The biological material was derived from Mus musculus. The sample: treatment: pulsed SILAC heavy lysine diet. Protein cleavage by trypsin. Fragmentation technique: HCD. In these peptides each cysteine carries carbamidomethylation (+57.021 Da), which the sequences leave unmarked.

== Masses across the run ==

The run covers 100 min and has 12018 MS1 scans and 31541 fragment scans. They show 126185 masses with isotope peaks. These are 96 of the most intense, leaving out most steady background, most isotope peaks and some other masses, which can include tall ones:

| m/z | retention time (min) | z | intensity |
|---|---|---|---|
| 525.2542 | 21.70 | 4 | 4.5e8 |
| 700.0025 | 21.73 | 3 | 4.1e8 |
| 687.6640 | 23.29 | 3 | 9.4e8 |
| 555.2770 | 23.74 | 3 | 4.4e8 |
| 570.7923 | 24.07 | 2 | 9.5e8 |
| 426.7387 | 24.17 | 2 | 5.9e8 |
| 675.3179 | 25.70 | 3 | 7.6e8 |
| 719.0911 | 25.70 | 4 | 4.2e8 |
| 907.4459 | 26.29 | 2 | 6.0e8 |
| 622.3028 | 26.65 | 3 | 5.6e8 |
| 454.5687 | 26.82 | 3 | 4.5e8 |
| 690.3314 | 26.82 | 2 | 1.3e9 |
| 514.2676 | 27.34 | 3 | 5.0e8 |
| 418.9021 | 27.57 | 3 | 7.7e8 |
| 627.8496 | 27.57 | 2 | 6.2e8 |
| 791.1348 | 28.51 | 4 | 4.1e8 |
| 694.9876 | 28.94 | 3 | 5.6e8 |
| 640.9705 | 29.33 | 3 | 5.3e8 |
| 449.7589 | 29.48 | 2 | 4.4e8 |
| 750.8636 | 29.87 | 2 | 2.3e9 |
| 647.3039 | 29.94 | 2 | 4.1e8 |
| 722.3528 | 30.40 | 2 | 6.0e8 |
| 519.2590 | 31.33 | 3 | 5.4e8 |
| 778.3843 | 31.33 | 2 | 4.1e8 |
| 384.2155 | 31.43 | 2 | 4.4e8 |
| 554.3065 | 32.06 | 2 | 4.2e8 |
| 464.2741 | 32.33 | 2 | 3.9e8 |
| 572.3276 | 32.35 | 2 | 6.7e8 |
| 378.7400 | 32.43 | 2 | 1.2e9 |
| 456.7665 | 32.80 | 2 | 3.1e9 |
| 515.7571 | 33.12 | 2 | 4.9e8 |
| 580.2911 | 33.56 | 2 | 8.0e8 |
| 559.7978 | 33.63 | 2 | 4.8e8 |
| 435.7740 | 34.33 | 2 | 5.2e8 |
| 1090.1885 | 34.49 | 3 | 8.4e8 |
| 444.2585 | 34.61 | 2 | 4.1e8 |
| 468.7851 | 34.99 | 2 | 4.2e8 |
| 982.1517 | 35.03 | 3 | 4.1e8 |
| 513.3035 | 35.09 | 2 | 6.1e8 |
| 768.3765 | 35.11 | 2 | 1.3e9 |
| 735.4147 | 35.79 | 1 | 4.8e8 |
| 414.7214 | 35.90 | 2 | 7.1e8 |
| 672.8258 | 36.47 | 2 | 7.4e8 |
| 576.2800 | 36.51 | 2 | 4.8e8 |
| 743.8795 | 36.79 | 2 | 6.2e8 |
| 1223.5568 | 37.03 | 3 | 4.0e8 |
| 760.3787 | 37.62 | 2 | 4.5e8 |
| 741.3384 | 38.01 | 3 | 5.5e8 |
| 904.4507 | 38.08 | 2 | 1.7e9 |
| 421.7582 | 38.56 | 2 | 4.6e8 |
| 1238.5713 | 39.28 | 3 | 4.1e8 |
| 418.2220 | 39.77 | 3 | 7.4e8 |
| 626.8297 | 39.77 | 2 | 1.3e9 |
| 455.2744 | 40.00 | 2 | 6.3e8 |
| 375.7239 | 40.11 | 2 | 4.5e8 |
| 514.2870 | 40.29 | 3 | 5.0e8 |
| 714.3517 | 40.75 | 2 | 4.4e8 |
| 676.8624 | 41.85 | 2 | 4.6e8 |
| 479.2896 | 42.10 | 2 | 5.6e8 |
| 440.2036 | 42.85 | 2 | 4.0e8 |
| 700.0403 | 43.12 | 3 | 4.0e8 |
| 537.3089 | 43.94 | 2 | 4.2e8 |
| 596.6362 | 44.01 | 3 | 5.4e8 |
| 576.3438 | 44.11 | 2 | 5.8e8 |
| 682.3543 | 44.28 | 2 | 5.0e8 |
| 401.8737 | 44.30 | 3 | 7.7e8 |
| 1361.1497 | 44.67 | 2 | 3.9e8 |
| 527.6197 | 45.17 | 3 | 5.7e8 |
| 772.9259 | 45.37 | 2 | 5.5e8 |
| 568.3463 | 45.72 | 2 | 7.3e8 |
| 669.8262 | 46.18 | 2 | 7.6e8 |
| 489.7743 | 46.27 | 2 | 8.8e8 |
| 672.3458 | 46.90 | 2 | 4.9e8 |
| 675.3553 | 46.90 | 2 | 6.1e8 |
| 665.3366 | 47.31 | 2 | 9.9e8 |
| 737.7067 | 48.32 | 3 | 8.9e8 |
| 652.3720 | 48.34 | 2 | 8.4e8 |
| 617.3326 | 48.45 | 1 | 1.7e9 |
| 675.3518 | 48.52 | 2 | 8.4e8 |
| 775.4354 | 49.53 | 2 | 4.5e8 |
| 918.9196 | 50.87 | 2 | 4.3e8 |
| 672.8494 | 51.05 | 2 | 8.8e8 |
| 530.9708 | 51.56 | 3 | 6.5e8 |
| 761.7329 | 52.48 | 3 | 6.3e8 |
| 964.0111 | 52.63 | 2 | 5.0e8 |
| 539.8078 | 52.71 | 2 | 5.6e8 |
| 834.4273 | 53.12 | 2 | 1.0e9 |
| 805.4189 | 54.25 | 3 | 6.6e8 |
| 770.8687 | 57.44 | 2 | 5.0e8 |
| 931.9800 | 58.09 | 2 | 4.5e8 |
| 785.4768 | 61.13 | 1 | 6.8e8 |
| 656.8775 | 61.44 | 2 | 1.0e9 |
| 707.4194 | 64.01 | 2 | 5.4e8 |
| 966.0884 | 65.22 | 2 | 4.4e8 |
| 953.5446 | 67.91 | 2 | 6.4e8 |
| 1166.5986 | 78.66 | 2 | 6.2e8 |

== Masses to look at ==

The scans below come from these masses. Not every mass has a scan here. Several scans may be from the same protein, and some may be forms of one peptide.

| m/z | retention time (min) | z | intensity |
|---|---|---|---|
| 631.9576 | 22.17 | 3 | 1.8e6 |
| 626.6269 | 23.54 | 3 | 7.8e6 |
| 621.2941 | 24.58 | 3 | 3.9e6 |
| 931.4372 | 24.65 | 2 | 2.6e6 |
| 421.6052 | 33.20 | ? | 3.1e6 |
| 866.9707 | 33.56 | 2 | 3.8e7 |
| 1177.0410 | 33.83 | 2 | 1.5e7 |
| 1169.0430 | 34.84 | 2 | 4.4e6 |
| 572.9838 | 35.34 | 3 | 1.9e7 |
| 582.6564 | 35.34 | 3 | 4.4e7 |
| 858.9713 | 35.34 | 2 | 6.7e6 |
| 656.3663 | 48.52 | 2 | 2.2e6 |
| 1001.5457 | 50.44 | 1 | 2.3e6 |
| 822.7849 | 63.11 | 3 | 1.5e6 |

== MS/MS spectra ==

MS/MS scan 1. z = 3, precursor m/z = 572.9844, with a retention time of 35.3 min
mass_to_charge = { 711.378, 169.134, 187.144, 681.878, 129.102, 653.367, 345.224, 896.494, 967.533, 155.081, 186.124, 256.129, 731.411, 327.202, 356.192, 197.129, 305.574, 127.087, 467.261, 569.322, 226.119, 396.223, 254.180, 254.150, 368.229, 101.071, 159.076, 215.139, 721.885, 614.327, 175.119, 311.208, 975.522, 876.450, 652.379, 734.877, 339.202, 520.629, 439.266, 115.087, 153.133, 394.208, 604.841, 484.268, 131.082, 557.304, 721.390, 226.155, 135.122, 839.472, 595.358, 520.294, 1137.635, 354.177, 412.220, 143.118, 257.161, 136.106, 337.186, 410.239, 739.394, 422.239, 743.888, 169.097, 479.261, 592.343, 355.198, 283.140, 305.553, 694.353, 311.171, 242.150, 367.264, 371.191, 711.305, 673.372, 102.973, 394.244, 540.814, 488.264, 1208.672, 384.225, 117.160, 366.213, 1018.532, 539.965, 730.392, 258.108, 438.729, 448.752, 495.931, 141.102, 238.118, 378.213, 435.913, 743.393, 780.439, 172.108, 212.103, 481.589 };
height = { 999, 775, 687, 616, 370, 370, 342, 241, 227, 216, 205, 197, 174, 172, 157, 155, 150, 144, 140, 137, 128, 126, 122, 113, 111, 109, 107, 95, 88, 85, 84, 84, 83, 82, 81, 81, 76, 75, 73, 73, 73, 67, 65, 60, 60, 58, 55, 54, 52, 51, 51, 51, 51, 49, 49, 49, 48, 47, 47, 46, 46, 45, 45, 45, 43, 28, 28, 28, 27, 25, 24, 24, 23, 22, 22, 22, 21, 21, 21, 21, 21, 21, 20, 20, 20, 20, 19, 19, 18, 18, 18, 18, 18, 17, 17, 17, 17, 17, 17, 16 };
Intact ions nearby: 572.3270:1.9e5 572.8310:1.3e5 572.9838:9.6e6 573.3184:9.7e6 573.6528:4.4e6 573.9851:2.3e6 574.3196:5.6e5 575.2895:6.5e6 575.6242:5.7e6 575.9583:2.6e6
Candidates:
  TGPVGPAGLAGKPGPDGLR [confident, 99%]
Matched peaks: 127.087 (internal GP-CO); 131.082 (a2); 141.102 (internal PA-CO); 155.081 (internal GP); 159.076 (b2); 169.097 (internal PA); 169.134 (internal PV-CO); 175.119 (y1); 186.124 (internal GK); 197.129 (internal PV); 226.119 (internal GPA); 226.155 (internal KP); 238.118 (b3-H2O); 242.150 (internal AGL); 254.150 (internal GPV); 256.129 (b3); 257.161 (internal AGK); 283.140 (internal GPAG); 311.171 (internal GPVG); 327.202 (a4); 337.186 (b4-H2O); 339.202 (internal PAGL); 345.224 (y3); 355.198 (b4); 356.192 (y7²⁺); 384.225 (a5); 394.208 (b5-H2O); 410.239 (internal PAGLA); 412.220 (b5); 422.239 (internal PVGPA); 448.752 (y9²⁺); 467.261 (internal PAGLAG); 479.261 (internal PVGPAG); 484.268 (y10²⁺); 520.294 (y17³⁺); 520.629 (y17³⁺ iso1); 540.814 (y11²⁺); 557.304 (y5); 569.322 (y12²⁺); 604.841 (y13²⁺); 614.327 (y6); 653.367 (y14²⁺); 681.878 (y15²⁺); 694.353 (y7-NH3); 711.378 (y7); 731.411 (y16²⁺); 839.472 (y8); 896.494 (y9); 967.533 (y10); 1137.635 (y12); 1208.672 (y13)

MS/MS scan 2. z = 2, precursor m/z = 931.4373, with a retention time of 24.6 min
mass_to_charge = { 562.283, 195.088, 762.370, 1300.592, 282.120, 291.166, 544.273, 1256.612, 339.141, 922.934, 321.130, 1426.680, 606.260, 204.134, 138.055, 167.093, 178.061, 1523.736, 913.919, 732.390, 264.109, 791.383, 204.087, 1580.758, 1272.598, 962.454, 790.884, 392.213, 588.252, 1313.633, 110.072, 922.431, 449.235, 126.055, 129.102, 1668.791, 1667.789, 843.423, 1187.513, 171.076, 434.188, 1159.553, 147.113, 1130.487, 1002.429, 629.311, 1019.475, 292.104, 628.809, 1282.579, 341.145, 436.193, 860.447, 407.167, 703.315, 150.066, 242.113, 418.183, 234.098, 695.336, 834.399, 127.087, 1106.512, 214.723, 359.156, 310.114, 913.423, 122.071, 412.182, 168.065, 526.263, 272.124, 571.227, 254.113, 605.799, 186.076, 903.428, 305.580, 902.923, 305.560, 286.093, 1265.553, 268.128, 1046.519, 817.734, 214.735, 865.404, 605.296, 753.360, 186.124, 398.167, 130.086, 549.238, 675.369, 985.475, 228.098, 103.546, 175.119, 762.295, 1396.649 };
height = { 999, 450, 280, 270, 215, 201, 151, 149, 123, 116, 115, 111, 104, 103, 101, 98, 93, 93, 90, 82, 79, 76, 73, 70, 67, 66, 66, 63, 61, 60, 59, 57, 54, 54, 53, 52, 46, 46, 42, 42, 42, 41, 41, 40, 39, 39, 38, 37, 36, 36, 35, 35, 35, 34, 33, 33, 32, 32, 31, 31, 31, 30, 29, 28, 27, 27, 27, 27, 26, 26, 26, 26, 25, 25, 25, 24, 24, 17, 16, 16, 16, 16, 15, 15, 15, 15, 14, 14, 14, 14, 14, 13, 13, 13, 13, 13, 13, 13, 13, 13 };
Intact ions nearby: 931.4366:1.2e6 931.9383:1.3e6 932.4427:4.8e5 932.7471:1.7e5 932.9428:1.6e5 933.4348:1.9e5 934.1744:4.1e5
Candidates:
  GHSGPP[+15.9949]GPP[+15.9949]GEQGLP[+15.9949]GTSGK [fairly confident, 90%]
Matched peaks: 110.072 (imm H); 129.102 (y1-H2O); 130.086 (y1-NH3); 147.113 (y1); 167.093 (a2); 171.076 (internal P[+15.9949]G); 186.124 (y2-H2O); 195.088 (b2); 204.134 (y2); 242.113 (internal SGP); 254.113 (internal P[+15.9949]GT-H2O); 264.109 (b3-H2O); 268.128 (internal GPP[+15.9949]); 272.124 (internal P[+15.9949]GT); 282.120 (b3); 291.166 (y3); 321.130 (b4-H2O); 339.141 (b4); 359.156 (internal P[+15.9949]GTS); 392.213 (y4); 418.183 (b5-H2O); 436.193 (b5); 449.235 (y5); 544.273 (y6-H2O); 549.238 (b6); 562.283 (y6); 588.252 (b7-H2O); 606.260 (b7); 628.809 (y13²⁺); 629.311 (y13²⁺ iso1); 675.369 (y7); 703.315 (b8); 732.390 (y8); 753.360 (y16-H2O²⁺); 762.370 (y16²⁺); 790.884 (y17²⁺); 791.383 (y17²⁺ iso1); 834.399 (y18²⁺); 843.423 (y9-NH3); 860.447 (y9); 902.923 (y19²⁺); 903.428 (y19²⁺ iso1); 922.431 (precursor-H2O²⁺); 922.934 (precursor-H2O²⁺ iso1); 1002.429 (b11); 1046.519 (y11); 1130.487 (b12); 1159.553 (y12); 1187.513 (b13); 1256.612 (y13); 1272.598 (a14); 1282.579 (b14-H2O); 1300.592 (b14); 1313.633 (y14); 1426.680 (y15); 1523.736 (y16); 1580.758 (y17); 1667.789 (y18); 1668.791 (y18 iso1)

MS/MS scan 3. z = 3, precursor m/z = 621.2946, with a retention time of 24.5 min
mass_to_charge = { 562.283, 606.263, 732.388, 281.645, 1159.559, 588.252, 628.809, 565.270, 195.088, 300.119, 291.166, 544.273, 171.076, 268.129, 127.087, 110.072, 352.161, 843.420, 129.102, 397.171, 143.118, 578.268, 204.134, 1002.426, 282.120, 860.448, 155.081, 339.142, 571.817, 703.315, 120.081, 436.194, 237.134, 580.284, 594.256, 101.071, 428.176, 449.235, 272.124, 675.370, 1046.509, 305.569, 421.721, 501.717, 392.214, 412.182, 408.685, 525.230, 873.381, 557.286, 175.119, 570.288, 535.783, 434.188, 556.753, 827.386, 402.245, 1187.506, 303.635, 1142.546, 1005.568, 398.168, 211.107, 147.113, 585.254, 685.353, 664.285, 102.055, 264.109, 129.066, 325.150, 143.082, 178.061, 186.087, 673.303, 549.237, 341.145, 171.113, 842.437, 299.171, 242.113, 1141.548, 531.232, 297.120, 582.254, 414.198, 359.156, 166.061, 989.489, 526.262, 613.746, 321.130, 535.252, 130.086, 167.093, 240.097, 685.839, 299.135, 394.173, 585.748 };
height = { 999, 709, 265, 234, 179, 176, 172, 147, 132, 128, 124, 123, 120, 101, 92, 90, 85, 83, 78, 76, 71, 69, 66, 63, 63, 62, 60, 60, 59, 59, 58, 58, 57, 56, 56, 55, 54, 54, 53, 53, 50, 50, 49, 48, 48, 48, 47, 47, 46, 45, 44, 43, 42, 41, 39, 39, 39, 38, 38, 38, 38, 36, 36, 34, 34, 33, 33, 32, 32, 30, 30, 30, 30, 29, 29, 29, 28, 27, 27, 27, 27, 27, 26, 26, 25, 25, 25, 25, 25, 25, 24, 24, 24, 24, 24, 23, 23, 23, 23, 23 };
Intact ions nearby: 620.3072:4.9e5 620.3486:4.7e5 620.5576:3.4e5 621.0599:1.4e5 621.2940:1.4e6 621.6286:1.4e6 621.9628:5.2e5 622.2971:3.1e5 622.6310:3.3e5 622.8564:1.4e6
The same neutral mass as scan 2, at another charge and at about the same time. The peaks in common include scan 2's y5, y6, y7, y8, y9, y11, y12 and y13²⁺.
Candidates:
  GHSGPP[+15.9949]GPP[+15.9949]GEQGLP[+15.9949]GTSGK [fairly confident, 90%]
Matched peaks: 101.071 (imm Q); 102.055 (imm E); 110.072 (imm H); 127.087 (internal GP-CO); 129.102 (y1-H2O); 130.086 (y1-NH3); 143.082 (internal P[+15.9949]G-CO); 143.118 (internal GL-CO); 147.113 (y1); 155.081 (internal GP); 167.093 (a2); 171.076 (internal P[+15.9949]G); 171.113 (internal GL); 186.087 (internal QG); 195.088 (b2); 204.134 (y2); 211.107 (internal PP[+15.9949]); 242.113 (internal SGP); 264.109 (b3-H2O); 268.129 (internal GPP[+15.9949]); 272.124 (internal P[+15.9949]GT); 281.645 (y6²⁺); 282.120 (b3); 291.166 (y3); 299.171 (internal QGL); 300.119 (internal P[+15.9949]GE); 303.635 (b7²⁺); 321.130 (b4-H2O); 325.150 (internal GPP[+15.9949]G); 339.142 (b4); 352.161 (b8²⁺); 359.156 (internal P[+15.9949]GTS); 392.214 (y4); 397.171 (internal PP[+15.9949]GE); 398.168 (internal PP[+15.9949]GE iso1); 408.685 (b9²⁺); 421.721 (y9-H2O²⁺); 428.176 (internal P[+15.9949]GEQ); 436.194 (b5); 449.235 (y5); 501.717 (b11²⁺); 525.230 (internal PP[+15.9949]GEQ); 531.232 (b6-H2O); 535.252 (internal PP[+15.9949]GPP[+15.9949]G); 544.273 (y6-H2O); 549.237 (b6); 562.283 (y6); 578.268 (a7); 580.284 (y12²⁺); 582.254 (internal PP[+15.9949]GEQG); 585.254 (b13-H2O²⁺); 585.748 (b13-NH3²⁺); 588.252 (b7-H2O); 594.256 (b13²⁺); 606.263 (b7); 628.809 (y13²⁺); 675.370 (y7); 703.315 (b8); 732.388 (y8); 842.437 (y9-H2O); 843.420 (y9-NH3); 860.448 (y9); 873.381 (b10); 989.489 (y10); 1002.426 (b11); 1046.509 (y11); 1141.548 (y12-H2O); 1159.559 (y12); 1187.506 (b13)

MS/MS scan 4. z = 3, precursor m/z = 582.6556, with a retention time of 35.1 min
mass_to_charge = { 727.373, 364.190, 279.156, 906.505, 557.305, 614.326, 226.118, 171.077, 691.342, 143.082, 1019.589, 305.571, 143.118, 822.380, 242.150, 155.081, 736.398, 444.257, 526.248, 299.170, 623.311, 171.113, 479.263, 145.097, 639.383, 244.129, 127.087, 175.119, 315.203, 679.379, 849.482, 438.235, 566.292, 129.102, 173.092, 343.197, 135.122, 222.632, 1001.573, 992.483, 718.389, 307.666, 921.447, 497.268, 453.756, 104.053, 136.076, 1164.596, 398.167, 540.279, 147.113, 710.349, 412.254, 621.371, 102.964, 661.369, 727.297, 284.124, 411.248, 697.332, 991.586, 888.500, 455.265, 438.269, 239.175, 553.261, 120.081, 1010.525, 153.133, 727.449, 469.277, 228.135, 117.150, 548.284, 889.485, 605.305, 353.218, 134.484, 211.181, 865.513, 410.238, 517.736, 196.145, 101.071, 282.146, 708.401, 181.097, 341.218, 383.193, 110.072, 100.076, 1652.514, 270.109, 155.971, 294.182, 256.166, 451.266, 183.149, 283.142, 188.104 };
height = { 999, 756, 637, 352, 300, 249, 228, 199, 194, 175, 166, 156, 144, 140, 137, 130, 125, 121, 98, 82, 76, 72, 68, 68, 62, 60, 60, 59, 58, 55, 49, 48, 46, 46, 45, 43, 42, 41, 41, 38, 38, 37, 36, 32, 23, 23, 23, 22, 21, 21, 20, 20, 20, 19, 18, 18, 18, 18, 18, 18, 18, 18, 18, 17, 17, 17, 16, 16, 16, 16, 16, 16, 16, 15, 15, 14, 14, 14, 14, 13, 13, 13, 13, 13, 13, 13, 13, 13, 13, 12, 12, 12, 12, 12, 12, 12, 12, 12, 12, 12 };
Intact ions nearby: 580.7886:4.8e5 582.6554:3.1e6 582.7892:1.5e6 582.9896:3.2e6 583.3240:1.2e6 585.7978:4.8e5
Candidates:
  GLLGP[+15.9949]KGPP[+15.9949]GIP[+15.9949]GP[+15.9949]P[+15.9949]GVR [leaning, 70%]
Matched peaks: 127.087 (internal GP-CO); 143.082 (internal GP[+15.9949]-CO); 143.118 (a2); 155.081 (internal GP); 171.077 (internal GP[+15.9949]); 171.113 (b2); 175.119 (y1); 222.632 (y4²⁺); 242.150 (internal P[+15.9949]K); 279.156 (y5²⁺); 284.124 (internal P[+15.9949]GP[+15.9949]); 299.170 (internal GP[+15.9949]K); 307.666 (y6²⁺); 341.218 (b4); 364.190 (y7²⁺); 383.193 (internal P[+15.9949]P[+15.9949]GV); 412.254 (internal LGP[+15.9949]K); 444.257 (y4); 453.756 (b10²⁺); 540.279 (y5-NH3); 553.261 (internal P[+15.9949]GP[+15.9949]P[+15.9949]GV); 557.305 (y5); 566.292 (internal P[+15.9949]KGPP[+15.9949]G); 614.326 (y6); 621.371 (b7-H2O); 639.383 (b7); 710.349 (y7-NH3); 727.373 (y7); 849.482 (b9); 888.500 (b10-H2O); 889.485 (b10-NH3); 906.505 (b10); 991.586 (a11); 1001.573 (b11-H2O); 1010.525 (y10); 1019.589 (b11); 1164.596 (y12)

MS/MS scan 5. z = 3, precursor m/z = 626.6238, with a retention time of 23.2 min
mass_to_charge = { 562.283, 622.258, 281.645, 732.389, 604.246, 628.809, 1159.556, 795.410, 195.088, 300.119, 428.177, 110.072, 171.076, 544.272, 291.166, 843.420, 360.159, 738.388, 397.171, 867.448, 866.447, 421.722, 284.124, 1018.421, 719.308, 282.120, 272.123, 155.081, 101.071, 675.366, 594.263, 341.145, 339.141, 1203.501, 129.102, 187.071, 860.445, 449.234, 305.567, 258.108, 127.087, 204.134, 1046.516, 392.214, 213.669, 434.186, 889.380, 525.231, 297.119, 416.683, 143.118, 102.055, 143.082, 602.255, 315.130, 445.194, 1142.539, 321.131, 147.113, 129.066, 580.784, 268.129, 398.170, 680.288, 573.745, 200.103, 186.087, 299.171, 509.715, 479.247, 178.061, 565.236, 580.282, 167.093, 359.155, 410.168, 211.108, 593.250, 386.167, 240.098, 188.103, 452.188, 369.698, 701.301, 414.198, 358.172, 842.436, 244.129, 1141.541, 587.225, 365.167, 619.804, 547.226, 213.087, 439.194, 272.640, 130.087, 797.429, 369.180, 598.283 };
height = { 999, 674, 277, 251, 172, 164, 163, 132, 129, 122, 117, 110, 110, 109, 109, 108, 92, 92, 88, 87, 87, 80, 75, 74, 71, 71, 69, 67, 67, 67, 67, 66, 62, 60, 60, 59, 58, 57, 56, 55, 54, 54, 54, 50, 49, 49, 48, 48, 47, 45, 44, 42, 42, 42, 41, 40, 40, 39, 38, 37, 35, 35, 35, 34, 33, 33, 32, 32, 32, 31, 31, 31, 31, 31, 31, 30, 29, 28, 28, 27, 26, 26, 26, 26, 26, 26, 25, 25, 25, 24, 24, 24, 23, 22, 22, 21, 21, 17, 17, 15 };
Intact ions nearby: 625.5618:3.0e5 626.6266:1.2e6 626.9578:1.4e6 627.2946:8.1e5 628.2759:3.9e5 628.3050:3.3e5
Relative to scan 3, this peptide measures about 15.99 Da heavier. Shared peaks include scan 3's y6²⁺, y7, y8, y9, y11, y12, y12²⁺ and y13²⁺. Moved by the same mass, divided by the ion's charge: scan 3's b5 to 452.188, b6 to 565.236, b7 to 622.258, b8 to 719.308, b8²⁺ to 360.159.
Candidates:
  GHSGP[+15.9949]P[+15.9949]GPP[+15.9949]GEQGLP[+15.9949]GTSGK [leaning, 75%]
Matched peaks: 101.071 (imm Q); 102.055 (imm E); 110.072 (imm H); 127.087 (internal GP-CO); 129.102 (y1-H2O); 130.087 (y1-NH3); 143.082 (internal GP[+15.9949]-CO); 147.113 (y1); 155.081 (internal GP); 167.093 (a2); 171.076 (internal GP[+15.9949]); 186.087 (internal QG); 187.071 (internal GE); 195.088 (b2); 204.134 (y2); 211.108 (internal PP[+15.9949]); 240.098 (internal EQ-H2O); 258.108 (internal EQ); 268.129 (internal P[+15.9949]GP); 272.123 (internal P[+15.9949]GT); 272.640 (y6-H2O²⁺); 281.645 (y6²⁺); 282.120 (b3); 284.124 (internal GP[+15.9949]P[+15.9949]); 291.166 (y3); 297.119 (internal GEQ-H2O); 299.171 (internal QGL); 300.119 (internal P[+15.9949]GE); 315.130 (internal GEQ); 321.131 (b4-H2O); 339.141 (b4); 341.145 (internal GP[+15.9949]P[+15.9949]G); 359.155 (internal P[+15.9949]GTS); 360.159 (b8²⁺); 392.214 (y4); 397.171 (internal PP[+15.9949]GE); 398.170 (internal PP[+15.9949]GE iso1); 416.683 (b9²⁺); 421.722 (y9-H2O²⁺); 428.177 (internal P[+15.9949]GEQ); 445.194 (b10²⁺); 449.234 (y5); 452.188 (b5); 509.715 (b11²⁺); 525.231 (internal PP[+15.9949]GEQ); 544.272 (y6-H2O); 547.226 (b6-H2O); 562.283 (y6); 565.236 (b6); 573.745 (b12²⁺); 580.282 (y12²⁺); 580.784 (y12²⁺ iso1); 593.250 (b13-H2O²⁺); 594.263 (a7); 598.283 (internal P[+15.9949]GEQGL); 602.255 (b13²⁺); 604.246 (b7-H2O); 619.804 (y13-H2O²⁺); 622.258 (b7); 628.809 (y13²⁺); 675.366 (y7); 701.301 (b8-H2O); 719.308 (b8); 732.389 (y8); 842.436 (y9-H2O); 843.420 (y9-NH3); 860.445 (y9); 889.380 (b10); 1018.421 (b11); 1046.516 (y11); 1141.541 (y12-H2O); 1142.539 (y12-NH3); 1159.556 (y12); 1203.501 (b13)

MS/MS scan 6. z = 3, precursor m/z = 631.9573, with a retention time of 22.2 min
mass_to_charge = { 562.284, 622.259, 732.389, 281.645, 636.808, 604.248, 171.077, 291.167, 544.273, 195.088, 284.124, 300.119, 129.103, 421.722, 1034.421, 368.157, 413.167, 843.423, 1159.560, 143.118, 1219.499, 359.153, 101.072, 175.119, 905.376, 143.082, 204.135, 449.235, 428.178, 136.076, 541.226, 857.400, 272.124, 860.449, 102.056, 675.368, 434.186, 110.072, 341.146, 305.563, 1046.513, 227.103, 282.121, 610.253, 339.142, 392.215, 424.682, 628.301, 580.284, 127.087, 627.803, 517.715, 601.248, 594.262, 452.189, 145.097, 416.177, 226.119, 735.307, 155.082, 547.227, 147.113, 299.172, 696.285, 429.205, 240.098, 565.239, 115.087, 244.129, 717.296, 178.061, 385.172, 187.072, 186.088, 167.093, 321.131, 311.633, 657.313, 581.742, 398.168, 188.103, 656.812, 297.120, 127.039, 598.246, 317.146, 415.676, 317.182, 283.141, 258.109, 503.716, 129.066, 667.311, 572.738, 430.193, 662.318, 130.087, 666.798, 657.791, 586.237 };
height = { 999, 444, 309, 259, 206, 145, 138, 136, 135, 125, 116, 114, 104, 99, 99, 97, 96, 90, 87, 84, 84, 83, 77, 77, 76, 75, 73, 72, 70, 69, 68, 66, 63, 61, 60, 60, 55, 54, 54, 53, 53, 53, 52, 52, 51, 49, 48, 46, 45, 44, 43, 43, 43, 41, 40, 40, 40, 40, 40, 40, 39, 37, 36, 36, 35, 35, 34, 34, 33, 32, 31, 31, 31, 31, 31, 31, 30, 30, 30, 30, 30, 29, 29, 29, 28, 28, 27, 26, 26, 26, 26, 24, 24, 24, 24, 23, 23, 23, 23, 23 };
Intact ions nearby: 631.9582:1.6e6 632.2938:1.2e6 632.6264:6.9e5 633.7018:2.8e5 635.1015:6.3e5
Against scan 3, this peptide measures about 31.99 Da heavier. Shared peaks include that scan's y6, y6²⁺, y7, y8, y9, y11, y12 and y12²⁺. Shifted by that mass, divided by the ion's charge: that scan's b8 to 735.307, b8²⁺ to 368.157, b9²⁺ to 424.682, b10 to 905.376, b11 to 1034.421.
Candidates:
  GHSGP[+15.9949]P[+15.9949]GP[+15.9949]P[+15.9949]GEQGLP[+15.9949]GTSGK [fairly confident, 90%]
Matched peaks: 101.072 (imm Q); 102.056 (imm E); 110.072 (imm H); 129.103 (y1-H2O); 130.087 (y1-NH3); 143.082 (internal GP[+15.9949]-CO); 147.113 (y1); 167.093 (a2); 171.077 (internal GP[+15.9949]); 186.088 (internal QG); 187.072 (internal GE); 195.088 (b2); 204.135 (y2); 227.103 (internal P[+15.9949]P[+15.9949]); 240.098 (internal EQ-H2O); 258.109 (internal EQ); 272.124 (internal P[+15.9949]GT); 281.645 (y6²⁺); 282.121 (b3); 284.124 (internal GP[+15.9949]P[+15.9949]); 291.167 (y3); 299.172 (internal QGL); 300.119 (internal P[+15.9949]GE); 311.633 (b7²⁺); 321.131 (b4-H2O); 339.142 (b4); 341.146 (internal GP[+15.9949]P[+15.9949]G); 359.153 (b8-H2O²⁺); 368.157 (b8²⁺); 392.215 (y4); 413.167 (internal P[+15.9949]P[+15.9949]GE); 415.676 (b9-H2O²⁺); 416.177 (internal P[+15.9949]GTSG); 421.722 (y9-H2O²⁺); 424.682 (b9²⁺); 428.178 (internal P[+15.9949]GEQ); 449.235 (y5); 452.189 (b5); 517.715 (b11²⁺); 541.226 (internal P[+15.9949]P[+15.9949]GEQ); 544.273 (y6-H2O); 547.227 (b6-H2O); 562.284 (y6); 565.239 (b6); 572.738 (b12-H2O²⁺); 580.284 (y12²⁺); 581.742 (b12²⁺); 594.262 (a7); 598.246 (internal P[+15.9949]P[+15.9949]GEQG); 601.248 (b13-H2O²⁺); 604.248 (b7-H2O); 610.253 (b13²⁺); 622.259 (b7); 627.803 (y13-H2O²⁺); 628.301 (y13-NH3²⁺); 636.808 (y13²⁺); 656.812 (y14-NH3²⁺); 657.313 (y14-NH3²⁺ iso1); 657.791 (b14-H2O²⁺); 666.798 (b14²⁺); 667.311 (b14²⁺ iso1); 675.368 (y7); 717.296 (b8-H2O); 732.389 (y8); 735.307 (b8); 843.423 (y9-NH3); 860.449 (y9); 905.376 (b10); 1034.421 (b11); 1046.513 (y11); 1159.560 (y12); 1219.499 (b13)

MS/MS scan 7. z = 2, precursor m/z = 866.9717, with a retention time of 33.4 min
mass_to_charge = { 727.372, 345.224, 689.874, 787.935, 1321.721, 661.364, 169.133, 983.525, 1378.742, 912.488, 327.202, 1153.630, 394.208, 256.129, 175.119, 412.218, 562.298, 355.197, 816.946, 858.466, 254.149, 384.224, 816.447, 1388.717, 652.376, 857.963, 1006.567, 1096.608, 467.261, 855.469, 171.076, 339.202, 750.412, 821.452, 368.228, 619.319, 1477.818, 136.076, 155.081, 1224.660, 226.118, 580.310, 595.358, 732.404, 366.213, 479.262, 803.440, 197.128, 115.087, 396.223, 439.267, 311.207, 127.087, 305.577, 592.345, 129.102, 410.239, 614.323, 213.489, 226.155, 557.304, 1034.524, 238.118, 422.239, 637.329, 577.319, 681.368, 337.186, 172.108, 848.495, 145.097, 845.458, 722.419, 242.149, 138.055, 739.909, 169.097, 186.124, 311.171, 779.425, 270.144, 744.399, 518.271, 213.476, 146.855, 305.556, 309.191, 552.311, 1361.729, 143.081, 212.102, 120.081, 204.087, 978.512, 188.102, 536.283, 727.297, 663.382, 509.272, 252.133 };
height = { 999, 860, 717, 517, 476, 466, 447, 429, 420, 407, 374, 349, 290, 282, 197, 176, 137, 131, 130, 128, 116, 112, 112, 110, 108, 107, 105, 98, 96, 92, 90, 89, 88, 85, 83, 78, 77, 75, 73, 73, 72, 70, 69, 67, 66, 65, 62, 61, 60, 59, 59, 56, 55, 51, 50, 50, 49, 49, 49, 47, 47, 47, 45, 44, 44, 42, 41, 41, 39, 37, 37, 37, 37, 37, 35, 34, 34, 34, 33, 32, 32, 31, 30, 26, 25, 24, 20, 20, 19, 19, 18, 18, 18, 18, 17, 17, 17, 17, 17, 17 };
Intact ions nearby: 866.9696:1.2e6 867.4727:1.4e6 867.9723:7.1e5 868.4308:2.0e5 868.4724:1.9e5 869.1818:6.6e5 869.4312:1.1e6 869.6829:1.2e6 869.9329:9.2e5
Relative to scan 1, the neutral mass is about 16.00 Da heavier. Recurring here: scan 1's b3, b4, b5, y1, y3, y5 and y6. Shifted by that mass: that scan's y7 to 727.372, y8 to 855.469, y9 to 912.488, y10 to 983.525, y12 to 1153.630.
Candidates:
  TGPVGPAGLAGKP[+15.9949]GPDGLR [leaning, 75%]
Matched peaks: 127.087 (internal GP-CO); 143.081 (internal P[+15.9949]G-CO); 155.081 (internal GP); 169.097 (internal PA); 169.133 (internal PV-CO); 171.076 (internal P[+15.9949]G); 175.119 (y1); 186.124 (internal GK); 197.128 (internal PV); 226.118 (internal GPA); 238.118 (b3-H2O); 242.149 (internal KP[+15.9949]); 254.149 (internal GPV); 256.129 (b3); 311.171 (internal GPVG); 327.202 (a4); 337.186 (b4-H2O); 339.202 (internal PAGL); 345.224 (y3); 355.197 (b4); 384.224 (a5); 394.208 (b5-H2O); 396.223 (internal KP[+15.9949]GP); 410.239 (internal PAGLA); 412.218 (b5); 422.239 (internal PVGPA); 467.261 (internal PAGLAG); 479.262 (internal PVGPAG); 509.272 (b6); 552.311 (a7); 557.304 (y5); 562.298 (b7-H2O); 577.319 (y12²⁺); 580.310 (b7); 614.323 (y6); 619.319 (b8-H2O); 637.329 (b8); 661.364 (y14²⁺); 681.368 (y15-NH3²⁺); 689.874 (y15²⁺); 722.419 (a9); 727.372 (y7); 732.404 (b9-H2O); 750.412 (b9); 779.425 (y17-NH3²⁺); 787.935 (y17²⁺); 803.440 (b10-H2O); 816.447 (y18²⁺); 816.946 (y18²⁺ iso1); 821.452 (b10); 855.469 (y8); 857.963 (precursor-H2O²⁺); 858.466 (precursor-H2O²⁺ iso1); 912.488 (y9); 983.525 (y10); 1006.567 (b12); 1096.608 (y11); 1153.630 (y12); 1224.660 (y13); 1321.721 (y14); 1378.742 (y15); 1388.717 (b16); 1477.818 (y16)

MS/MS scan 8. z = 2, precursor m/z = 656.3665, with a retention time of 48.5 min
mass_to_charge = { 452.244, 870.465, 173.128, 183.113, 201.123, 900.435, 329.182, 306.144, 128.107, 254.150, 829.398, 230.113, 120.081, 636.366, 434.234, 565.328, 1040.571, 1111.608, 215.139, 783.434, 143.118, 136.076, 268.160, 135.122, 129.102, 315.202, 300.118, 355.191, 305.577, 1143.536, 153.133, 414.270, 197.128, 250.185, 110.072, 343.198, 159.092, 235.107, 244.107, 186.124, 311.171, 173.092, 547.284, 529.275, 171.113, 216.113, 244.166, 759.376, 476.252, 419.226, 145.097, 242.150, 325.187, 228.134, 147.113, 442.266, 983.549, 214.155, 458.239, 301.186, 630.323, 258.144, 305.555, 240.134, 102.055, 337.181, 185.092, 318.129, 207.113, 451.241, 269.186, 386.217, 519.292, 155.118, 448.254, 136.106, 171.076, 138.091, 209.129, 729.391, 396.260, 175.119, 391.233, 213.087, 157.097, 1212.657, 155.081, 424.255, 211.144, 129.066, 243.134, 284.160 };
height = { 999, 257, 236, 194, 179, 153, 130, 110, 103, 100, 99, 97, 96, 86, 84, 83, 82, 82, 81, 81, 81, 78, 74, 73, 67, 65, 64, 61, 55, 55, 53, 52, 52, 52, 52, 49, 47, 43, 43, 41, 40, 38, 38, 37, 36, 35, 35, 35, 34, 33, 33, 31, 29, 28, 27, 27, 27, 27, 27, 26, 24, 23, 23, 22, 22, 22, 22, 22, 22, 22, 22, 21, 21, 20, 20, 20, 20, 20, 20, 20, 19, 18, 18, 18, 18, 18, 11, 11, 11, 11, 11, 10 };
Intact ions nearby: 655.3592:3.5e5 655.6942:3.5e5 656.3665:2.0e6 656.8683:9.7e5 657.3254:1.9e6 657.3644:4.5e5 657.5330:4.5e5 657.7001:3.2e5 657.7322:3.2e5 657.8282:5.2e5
Candidates:
  VTAGISFAIPSDK[+6.0201] [confident, 99%]
Matched peaks: 120.081 (imm F); 129.066 (internal AG); 135.122 (y1-H2O); 136.106 (y1-NH3); 143.118 (internal GI-CO); 145.097 (internal TA-CO); 153.133 (y1); 155.081 (internal TA-H2O); 157.097 (internal PS-CO); 171.113 (internal GI); 173.092 (internal TA); 173.128 (a2); 183.113 (b2-H2O); 185.092 (internal PS); 201.123 (b2); 207.113 (internal SF-CO); 211.144 (internal IP); 230.113 (internal TAG); 235.107 (internal SF); 240.134 (internal GIS-H2O); 242.150 (internal AGI); 244.166 (a3); 254.150 (b3-H2O); 258.144 (internal GIS); 268.160 (y2); 300.118 (internal PSD); 301.186 (a4); 306.144 (internal SFA); 311.171 (b4-H2O); 329.182 (b4); 337.181 (y3-H2O); 343.198 (internal TAGI); 355.191 (y3); 414.270 (a5); 419.226 (internal ISFA); 424.255 (b5-H2O); 434.234 (y4-H2O); 442.266 (b5); 452.244 (y4); 565.328 (y5); 636.366 (y6); 729.391 (b8-H2O); 783.434 (y7); 870.465 (y8); 983.549 (y9); 1040.571 (y10); 1111.608 (y11); 1212.657 (y12)

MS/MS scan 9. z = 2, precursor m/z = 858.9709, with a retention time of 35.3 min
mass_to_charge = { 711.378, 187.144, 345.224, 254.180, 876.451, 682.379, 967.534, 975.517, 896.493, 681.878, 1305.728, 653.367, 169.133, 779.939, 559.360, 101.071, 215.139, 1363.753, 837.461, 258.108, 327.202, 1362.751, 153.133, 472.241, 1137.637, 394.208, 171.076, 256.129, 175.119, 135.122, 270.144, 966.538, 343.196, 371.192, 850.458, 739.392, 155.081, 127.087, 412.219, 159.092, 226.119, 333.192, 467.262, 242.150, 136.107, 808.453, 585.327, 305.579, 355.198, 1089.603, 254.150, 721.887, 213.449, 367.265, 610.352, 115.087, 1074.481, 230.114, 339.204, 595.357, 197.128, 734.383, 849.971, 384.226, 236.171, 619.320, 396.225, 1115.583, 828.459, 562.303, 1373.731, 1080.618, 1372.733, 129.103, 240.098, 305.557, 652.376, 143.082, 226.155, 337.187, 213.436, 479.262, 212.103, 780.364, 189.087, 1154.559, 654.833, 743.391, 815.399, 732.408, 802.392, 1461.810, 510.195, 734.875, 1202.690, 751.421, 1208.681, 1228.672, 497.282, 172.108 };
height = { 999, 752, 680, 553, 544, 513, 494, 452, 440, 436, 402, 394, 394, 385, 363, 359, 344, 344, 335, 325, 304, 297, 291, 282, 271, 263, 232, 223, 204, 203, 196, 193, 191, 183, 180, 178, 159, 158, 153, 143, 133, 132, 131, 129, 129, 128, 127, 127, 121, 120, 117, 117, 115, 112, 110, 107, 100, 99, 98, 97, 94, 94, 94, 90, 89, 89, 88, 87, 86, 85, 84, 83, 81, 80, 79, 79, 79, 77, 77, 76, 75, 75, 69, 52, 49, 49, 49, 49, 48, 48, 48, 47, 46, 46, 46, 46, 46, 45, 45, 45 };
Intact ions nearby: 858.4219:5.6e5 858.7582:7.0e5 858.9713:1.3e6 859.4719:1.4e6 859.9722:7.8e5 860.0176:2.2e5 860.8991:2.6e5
The same neutral mass as scan 1, in a different charge state and at about the same time. Recurring here: scan 1's y3, y7, y9, y10, y12, y13, y14²⁺ and y15²⁺.
Candidates:
  TGPVGPAGLAGKPGPDGLR [confident, 99%]
Matched peaks: 175.119 (y1); 226.119 (internal GPA); 242.150 (internal AGL); 254.150 (internal GPV); 256.129 (b3); 327.202 (a4); 337.187 (b4-H2O); 339.204 (internal PAGL); 345.224 (y3); 355.198 (b4); 384.226 (a5); 394.208 (b5-H2O); 412.219 (b5); 467.262 (internal PAGLAG); 479.262 (internal PVGPAG); 562.303 (b7-H2O); 619.320 (b8-H2O); 653.367 (y14²⁺); 681.878 (y15²⁺); 682.379 (y15²⁺ iso1); 711.378 (y7); 732.408 (b9-H2O); 779.939 (y17²⁺); 808.453 (y18²⁺); 849.971 (precursor-H2O²⁺); 850.458 (precursor-NH3²⁺); 896.493 (y9); 967.534 (y10); 1080.618 (y11); 1137.637 (y12); 1208.681 (y13); 1305.728 (y14); 1362.751 (y15); 1363.753 (y15 iso1); 1372.733 (b16); 1373.731 (b16 iso1); 1461.810 (y16)

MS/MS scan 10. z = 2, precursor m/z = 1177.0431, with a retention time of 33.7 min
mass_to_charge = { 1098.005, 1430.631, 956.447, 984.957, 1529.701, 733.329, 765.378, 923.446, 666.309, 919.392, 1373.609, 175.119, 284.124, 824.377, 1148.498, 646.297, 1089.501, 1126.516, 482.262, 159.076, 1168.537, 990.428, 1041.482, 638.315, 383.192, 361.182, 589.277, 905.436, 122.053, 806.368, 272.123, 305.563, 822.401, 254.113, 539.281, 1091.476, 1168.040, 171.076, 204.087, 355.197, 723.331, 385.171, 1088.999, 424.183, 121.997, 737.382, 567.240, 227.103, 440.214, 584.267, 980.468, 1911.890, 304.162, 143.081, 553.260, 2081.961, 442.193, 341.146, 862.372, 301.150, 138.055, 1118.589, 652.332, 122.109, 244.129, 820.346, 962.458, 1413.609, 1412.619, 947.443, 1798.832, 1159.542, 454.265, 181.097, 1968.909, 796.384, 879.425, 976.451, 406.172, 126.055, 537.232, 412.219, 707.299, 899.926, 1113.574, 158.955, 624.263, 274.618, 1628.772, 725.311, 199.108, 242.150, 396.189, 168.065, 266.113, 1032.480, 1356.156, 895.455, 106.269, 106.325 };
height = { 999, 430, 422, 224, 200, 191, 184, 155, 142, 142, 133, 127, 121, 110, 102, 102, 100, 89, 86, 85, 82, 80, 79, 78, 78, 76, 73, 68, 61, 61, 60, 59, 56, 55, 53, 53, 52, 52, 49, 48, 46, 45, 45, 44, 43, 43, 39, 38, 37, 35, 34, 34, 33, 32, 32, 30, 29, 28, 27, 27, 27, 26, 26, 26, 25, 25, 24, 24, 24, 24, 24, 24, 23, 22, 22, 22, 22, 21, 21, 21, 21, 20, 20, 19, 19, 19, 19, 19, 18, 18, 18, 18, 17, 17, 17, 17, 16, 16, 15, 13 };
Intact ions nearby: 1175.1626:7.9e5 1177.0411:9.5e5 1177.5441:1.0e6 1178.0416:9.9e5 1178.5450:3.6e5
Candidates:
  TGP[+15.9949]P[+15.9949]GP[+15.9949]P[+15.9949]GVVGPQGTAGESGPMGER [leaning, 75%]
Matched peaks: 143.081 (internal GP[+15.9949]-CO); 159.076 (b2); 171.076 (internal GP[+15.9949]); 175.119 (y1); 199.108 (internal P[+15.9949]P[+15.9949]-CO); 227.103 (internal P[+15.9949]P[+15.9949]); 244.129 (a3); 254.113 (b3-H2O); 272.123 (b3); 284.124 (internal GP[+15.9949]P[+15.9949]); 304.162 (y2); 341.146 (internal GP[+15.9949]P[+15.9949]G); 361.182 (y3); 383.192 (internal P[+15.9949]P[+15.9949]GV); 385.171 (b4); 424.183 (b5-H2O); 442.193 (b5); 482.262 (internal P[+15.9949]P[+15.9949]GVV); 537.232 (b6-H2O); 539.281 (internal P[+15.9949]P[+15.9949]GVVG); 553.260 (internal P[+15.9949]GP[+15.9949]P[+15.9949]GV); 567.240 (internal P[+15.9949]P[+15.9949]GP[+15.9949]P[+15.9949]G); 589.277 (y5); 646.297 (y6); 707.299 (b8-H2O); 725.311 (b8); 733.329 (y7); 796.384 (a9); 806.368 (b9-H2O); 824.377 (b9); 862.372 (y8); 895.455 (a10); 899.926 (y19²⁺); 905.436 (b10-H2O); 919.392 (y9); 923.446 (b10); 947.443 (y20-H2O²⁺); 956.447 (y20²⁺); 962.458 (b11-H2O); 976.451 (y21-NH3²⁺); 980.468 (b11); 984.957 (y21²⁺); 990.428 (y10); 1032.480 (y22-H2O²⁺); 1041.482 (y22²⁺); 1088.999 (y23-H2O²⁺); 1089.501 (y23-NH3²⁺); 1091.476 (y11); 1098.005 (y23²⁺); 1126.516 (y24²⁺); 1148.498 (y12); 1168.040 (precursor-H2O²⁺); 1168.537 (precursor-H2O²⁺ iso1); 1373.609 (y14); 1412.619 (y15-H2O); 1413.609 (y15-NH3); 1430.631 (y15); 1529.701 (y16); 1628.772 (y17); 1798.832 (y19); 1911.890 (y20); 1968.909 (y21); 2081.961 (y22)

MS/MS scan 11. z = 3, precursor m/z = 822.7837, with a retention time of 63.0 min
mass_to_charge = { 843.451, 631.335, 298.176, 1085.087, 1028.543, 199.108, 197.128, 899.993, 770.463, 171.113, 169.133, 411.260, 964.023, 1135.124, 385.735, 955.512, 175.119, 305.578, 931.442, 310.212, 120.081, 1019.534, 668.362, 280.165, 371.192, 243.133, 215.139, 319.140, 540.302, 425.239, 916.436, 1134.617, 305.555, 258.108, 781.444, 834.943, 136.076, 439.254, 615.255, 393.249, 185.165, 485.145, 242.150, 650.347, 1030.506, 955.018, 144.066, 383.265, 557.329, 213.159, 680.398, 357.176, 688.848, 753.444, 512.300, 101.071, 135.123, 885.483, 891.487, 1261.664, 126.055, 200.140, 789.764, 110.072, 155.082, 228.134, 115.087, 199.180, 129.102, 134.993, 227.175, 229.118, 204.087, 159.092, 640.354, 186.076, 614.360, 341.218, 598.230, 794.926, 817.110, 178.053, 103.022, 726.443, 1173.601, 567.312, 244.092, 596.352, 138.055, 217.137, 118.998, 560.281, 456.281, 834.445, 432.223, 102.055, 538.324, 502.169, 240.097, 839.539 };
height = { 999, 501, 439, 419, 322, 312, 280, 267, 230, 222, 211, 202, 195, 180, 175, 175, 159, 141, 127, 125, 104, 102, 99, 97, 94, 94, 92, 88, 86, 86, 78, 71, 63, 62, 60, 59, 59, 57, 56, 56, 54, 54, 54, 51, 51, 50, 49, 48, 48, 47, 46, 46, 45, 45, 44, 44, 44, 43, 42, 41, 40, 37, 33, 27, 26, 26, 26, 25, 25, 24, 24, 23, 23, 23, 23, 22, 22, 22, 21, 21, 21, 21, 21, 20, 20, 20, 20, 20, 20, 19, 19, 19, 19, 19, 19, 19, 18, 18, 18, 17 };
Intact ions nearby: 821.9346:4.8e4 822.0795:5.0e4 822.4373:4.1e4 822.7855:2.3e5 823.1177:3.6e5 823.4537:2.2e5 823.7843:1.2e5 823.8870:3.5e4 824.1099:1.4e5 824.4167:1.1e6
Candidates:
  TPVLEQLPVLDASFADLGAPTRR [confident, 99%]
Matched peaks: 101.071 (imm Q); 102.055 (imm E); 120.081 (imm F); 169.133 (internal PV-CO); 171.113 (a2); 175.119 (y1); 185.165 (internal VL-CO); 197.128 (internal PV); 199.108 (b2); 213.159 (internal VL); 215.139 (internal LE-CO); 229.118 (internal LD); 240.097 (internal EQ-H2O); 242.150 (internal QL); 243.133 (internal LE); 258.108 (internal EQ); 280.165 (b3-H2O); 298.176 (b3); 310.212 (internal PVL); 357.176 (internal ADLG); 371.192 (internal LEQ); 383.265 (a4); 385.735 (y7²⁺); 393.249 (b4-H2O); 411.260 (b4); 425.239 (internal PVLD); 439.254 (internal PVLE); 512.300 (a5); 540.302 (b5); 567.312 (internal PVLEQ); 631.335 (y12²⁺); 640.354 (y6-NH3); 650.347 (b6-H2O); 668.362 (b6); 680.398 (internal PVLEQL); 688.848 (y13²⁺); 753.444 (a7); 770.463 (y7); 781.444 (b7); 794.926 (y15²⁺); 817.110 (precursor-NH3³⁺); 834.445 (y16-H2O²⁺); 834.943 (y16-NH3²⁺); 843.451 (y16²⁺); 885.483 (y8); 891.487 (y17-NH3²⁺); 899.993 (y17²⁺); 955.018 (y18-H2O²⁺); 955.512 (y18-NH3²⁺); 964.023 (y18²⁺); 1019.534 (y19-H2O²⁺); 1028.543 (y19²⁺); 1085.087 (y20²⁺); 1134.617 (y21²⁺); 1135.124 (y21²⁺ iso1); 1173.601 (y11-NH3); 1261.664 (y12)

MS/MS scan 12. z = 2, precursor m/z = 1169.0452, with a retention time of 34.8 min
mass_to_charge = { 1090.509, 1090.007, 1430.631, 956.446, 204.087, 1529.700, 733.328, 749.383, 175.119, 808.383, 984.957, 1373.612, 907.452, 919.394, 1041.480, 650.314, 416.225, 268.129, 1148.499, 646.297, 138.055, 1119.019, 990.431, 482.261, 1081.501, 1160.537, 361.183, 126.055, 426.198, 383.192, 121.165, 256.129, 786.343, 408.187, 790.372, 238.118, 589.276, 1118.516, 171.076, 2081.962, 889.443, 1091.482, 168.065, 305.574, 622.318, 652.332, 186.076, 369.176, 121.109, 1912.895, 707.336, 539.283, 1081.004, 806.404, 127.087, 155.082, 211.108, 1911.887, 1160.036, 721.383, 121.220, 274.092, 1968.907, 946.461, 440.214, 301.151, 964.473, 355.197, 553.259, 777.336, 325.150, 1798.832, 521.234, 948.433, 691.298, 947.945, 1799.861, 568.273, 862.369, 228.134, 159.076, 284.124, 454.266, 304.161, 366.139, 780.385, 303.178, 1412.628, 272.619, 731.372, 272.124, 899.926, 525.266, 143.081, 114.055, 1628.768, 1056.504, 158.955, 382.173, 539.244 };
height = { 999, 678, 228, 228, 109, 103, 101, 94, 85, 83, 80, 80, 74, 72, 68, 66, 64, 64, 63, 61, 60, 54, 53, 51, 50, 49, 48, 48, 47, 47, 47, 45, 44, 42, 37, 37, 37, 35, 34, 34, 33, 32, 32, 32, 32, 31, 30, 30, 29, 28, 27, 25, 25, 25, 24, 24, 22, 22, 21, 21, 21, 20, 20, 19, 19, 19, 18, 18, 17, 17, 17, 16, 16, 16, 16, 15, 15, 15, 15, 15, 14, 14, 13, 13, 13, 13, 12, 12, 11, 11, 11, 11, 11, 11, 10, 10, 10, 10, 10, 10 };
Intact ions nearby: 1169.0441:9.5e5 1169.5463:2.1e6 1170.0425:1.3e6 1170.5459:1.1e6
Candidates:
  TGPP[+15.9949]GP[+15.9949]P[+15.9949]GVVGPQGTAGESGPMGER [leaning, 75%]
Matched peaks: 127.087 (internal GP-CO); 143.081 (internal P[+15.9949]G-CO); 155.082 (internal GP); 159.076 (b2); 171.076 (internal P[+15.9949]G); 175.119 (y1); 211.108 (internal PP[+15.9949]); 228.134 (a3); 238.118 (b3-H2O); 256.129 (b3); 268.129 (internal GPP[+15.9949]); 284.124 (internal P[+15.9949]GP[+15.9949]); 304.161 (y2); 325.150 (internal GPP[+15.9949]G); 361.183 (y3); 369.176 (b4); 383.192 (internal P[+15.9949]P[+15.9949]GV); 408.187 (b5-H2O); 426.198 (b5); 482.261 (internal P[+15.9949]P[+15.9949]GVV); 521.234 (b6-H2O); 539.244 (b6); 539.283 (internal P[+15.9949]P[+15.9949]GVVG); 553.259 (internal P[+15.9949]GP[+15.9949]P[+15.9949]GV); 589.276 (y5); 646.297 (y6); 691.298 (b8-H2O); 733.328 (y7); 780.385 (a9); 790.372 (b9-H2O); 808.383 (b9); 862.369 (y8); 889.443 (b10-H2O); 899.926 (y19²⁺); 907.452 (b10); 919.394 (y9); 946.461 (b11-H2O); 956.446 (y20²⁺); 964.473 (b11); 984.957 (y21²⁺); 990.431 (y10); 1041.480 (y22²⁺); 1081.004 (y23-H2O²⁺); 1081.501 (y23-NH3²⁺); 1090.007 (y23²⁺); 1090.509 (y23²⁺ iso1); 1091.482 (y11); 1118.516 (y24²⁺); 1119.019 (y24²⁺ iso1); 1148.499 (y12); 1160.036 (precursor-H2O²⁺); 1160.537 (precursor-NH3²⁺); 1373.612 (y14); 1412.628 (y15-H2O); 1430.631 (y15); 1529.700 (y16); 1628.768 (y17); 1798.832 (y19); 1799.861 (y19 iso1); 1911.887 (y20); 1912.895 (y20 iso1); 1968.907 (y21); 2081.962 (y22)

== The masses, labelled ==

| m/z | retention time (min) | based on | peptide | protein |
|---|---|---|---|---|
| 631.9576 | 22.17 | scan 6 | GHSGP[+15.9949]P[+15.9949]GP[+15.9949]P[+15.9949]GEQGLP[+15.9949]GTSGK | Col11a2 |
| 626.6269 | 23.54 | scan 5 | GHSGP[+15.9949]P[+15.9949]GPP[+15.9949]GEQGLP[+15.9949]GTSGK (uncertain) | Col11a2, if the peptide is right |
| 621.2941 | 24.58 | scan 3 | GHSGPP[+15.9949]GPP[+15.9949]GEQGLP[+15.9949]GTSGK | Col11a2 |
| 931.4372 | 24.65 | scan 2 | GHSGPP[+15.9949]GPP[+15.9949]GEQGLP[+15.9949]GTSGK | Col11a2 |
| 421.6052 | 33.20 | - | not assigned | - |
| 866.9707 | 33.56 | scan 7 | TGPVGPAGLAGKP[+15.9949]GPDGLR (uncertain) | Col11a2, if the peptide is right |
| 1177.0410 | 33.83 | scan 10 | TGP[+15.9949]P[+15.9949]GP[+15.9949]P[+15.9949]GVVGPQGTAGESGPMGER (uncertain) | Col11a2, if the peptide is right |
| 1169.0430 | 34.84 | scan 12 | TGPP[+15.9949]GP[+15.9949]P[+15.9949]GVVGPQGTAGESGPMGER (uncertain) | Col11a2, if the peptide is right |
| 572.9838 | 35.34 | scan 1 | TGPVGPAGLAGKPGPDGLR | Col11a2 |
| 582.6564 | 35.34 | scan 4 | GLLGP[+15.9949]KGPP[+15.9949]GIP[+15.9949]GP[+15.9949]P[+15.9949]GVR (uncertain) | Col11a2, if the peptide is right |
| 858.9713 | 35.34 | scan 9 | TGPVGPAGLAGKPGPDGLR | Col11a2 |
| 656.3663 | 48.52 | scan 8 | VTAGISFAIPSDK[+6.0201] | Htra1 |
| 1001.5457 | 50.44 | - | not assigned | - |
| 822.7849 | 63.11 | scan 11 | TPVLEQLPVLDASFADLGAPTRR | Col11a2 |

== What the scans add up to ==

- Scans 1, 2, 3, 6, 9 and 11: 3 peptides of Collagen alpha-2(XI) chain (Col11a2, Q64739). These scans cover residues 943-962, 1350-1368 and 1702-1724 of its 1736 residues. Scans 4, 5, 7, 10 and 12 may belong here too.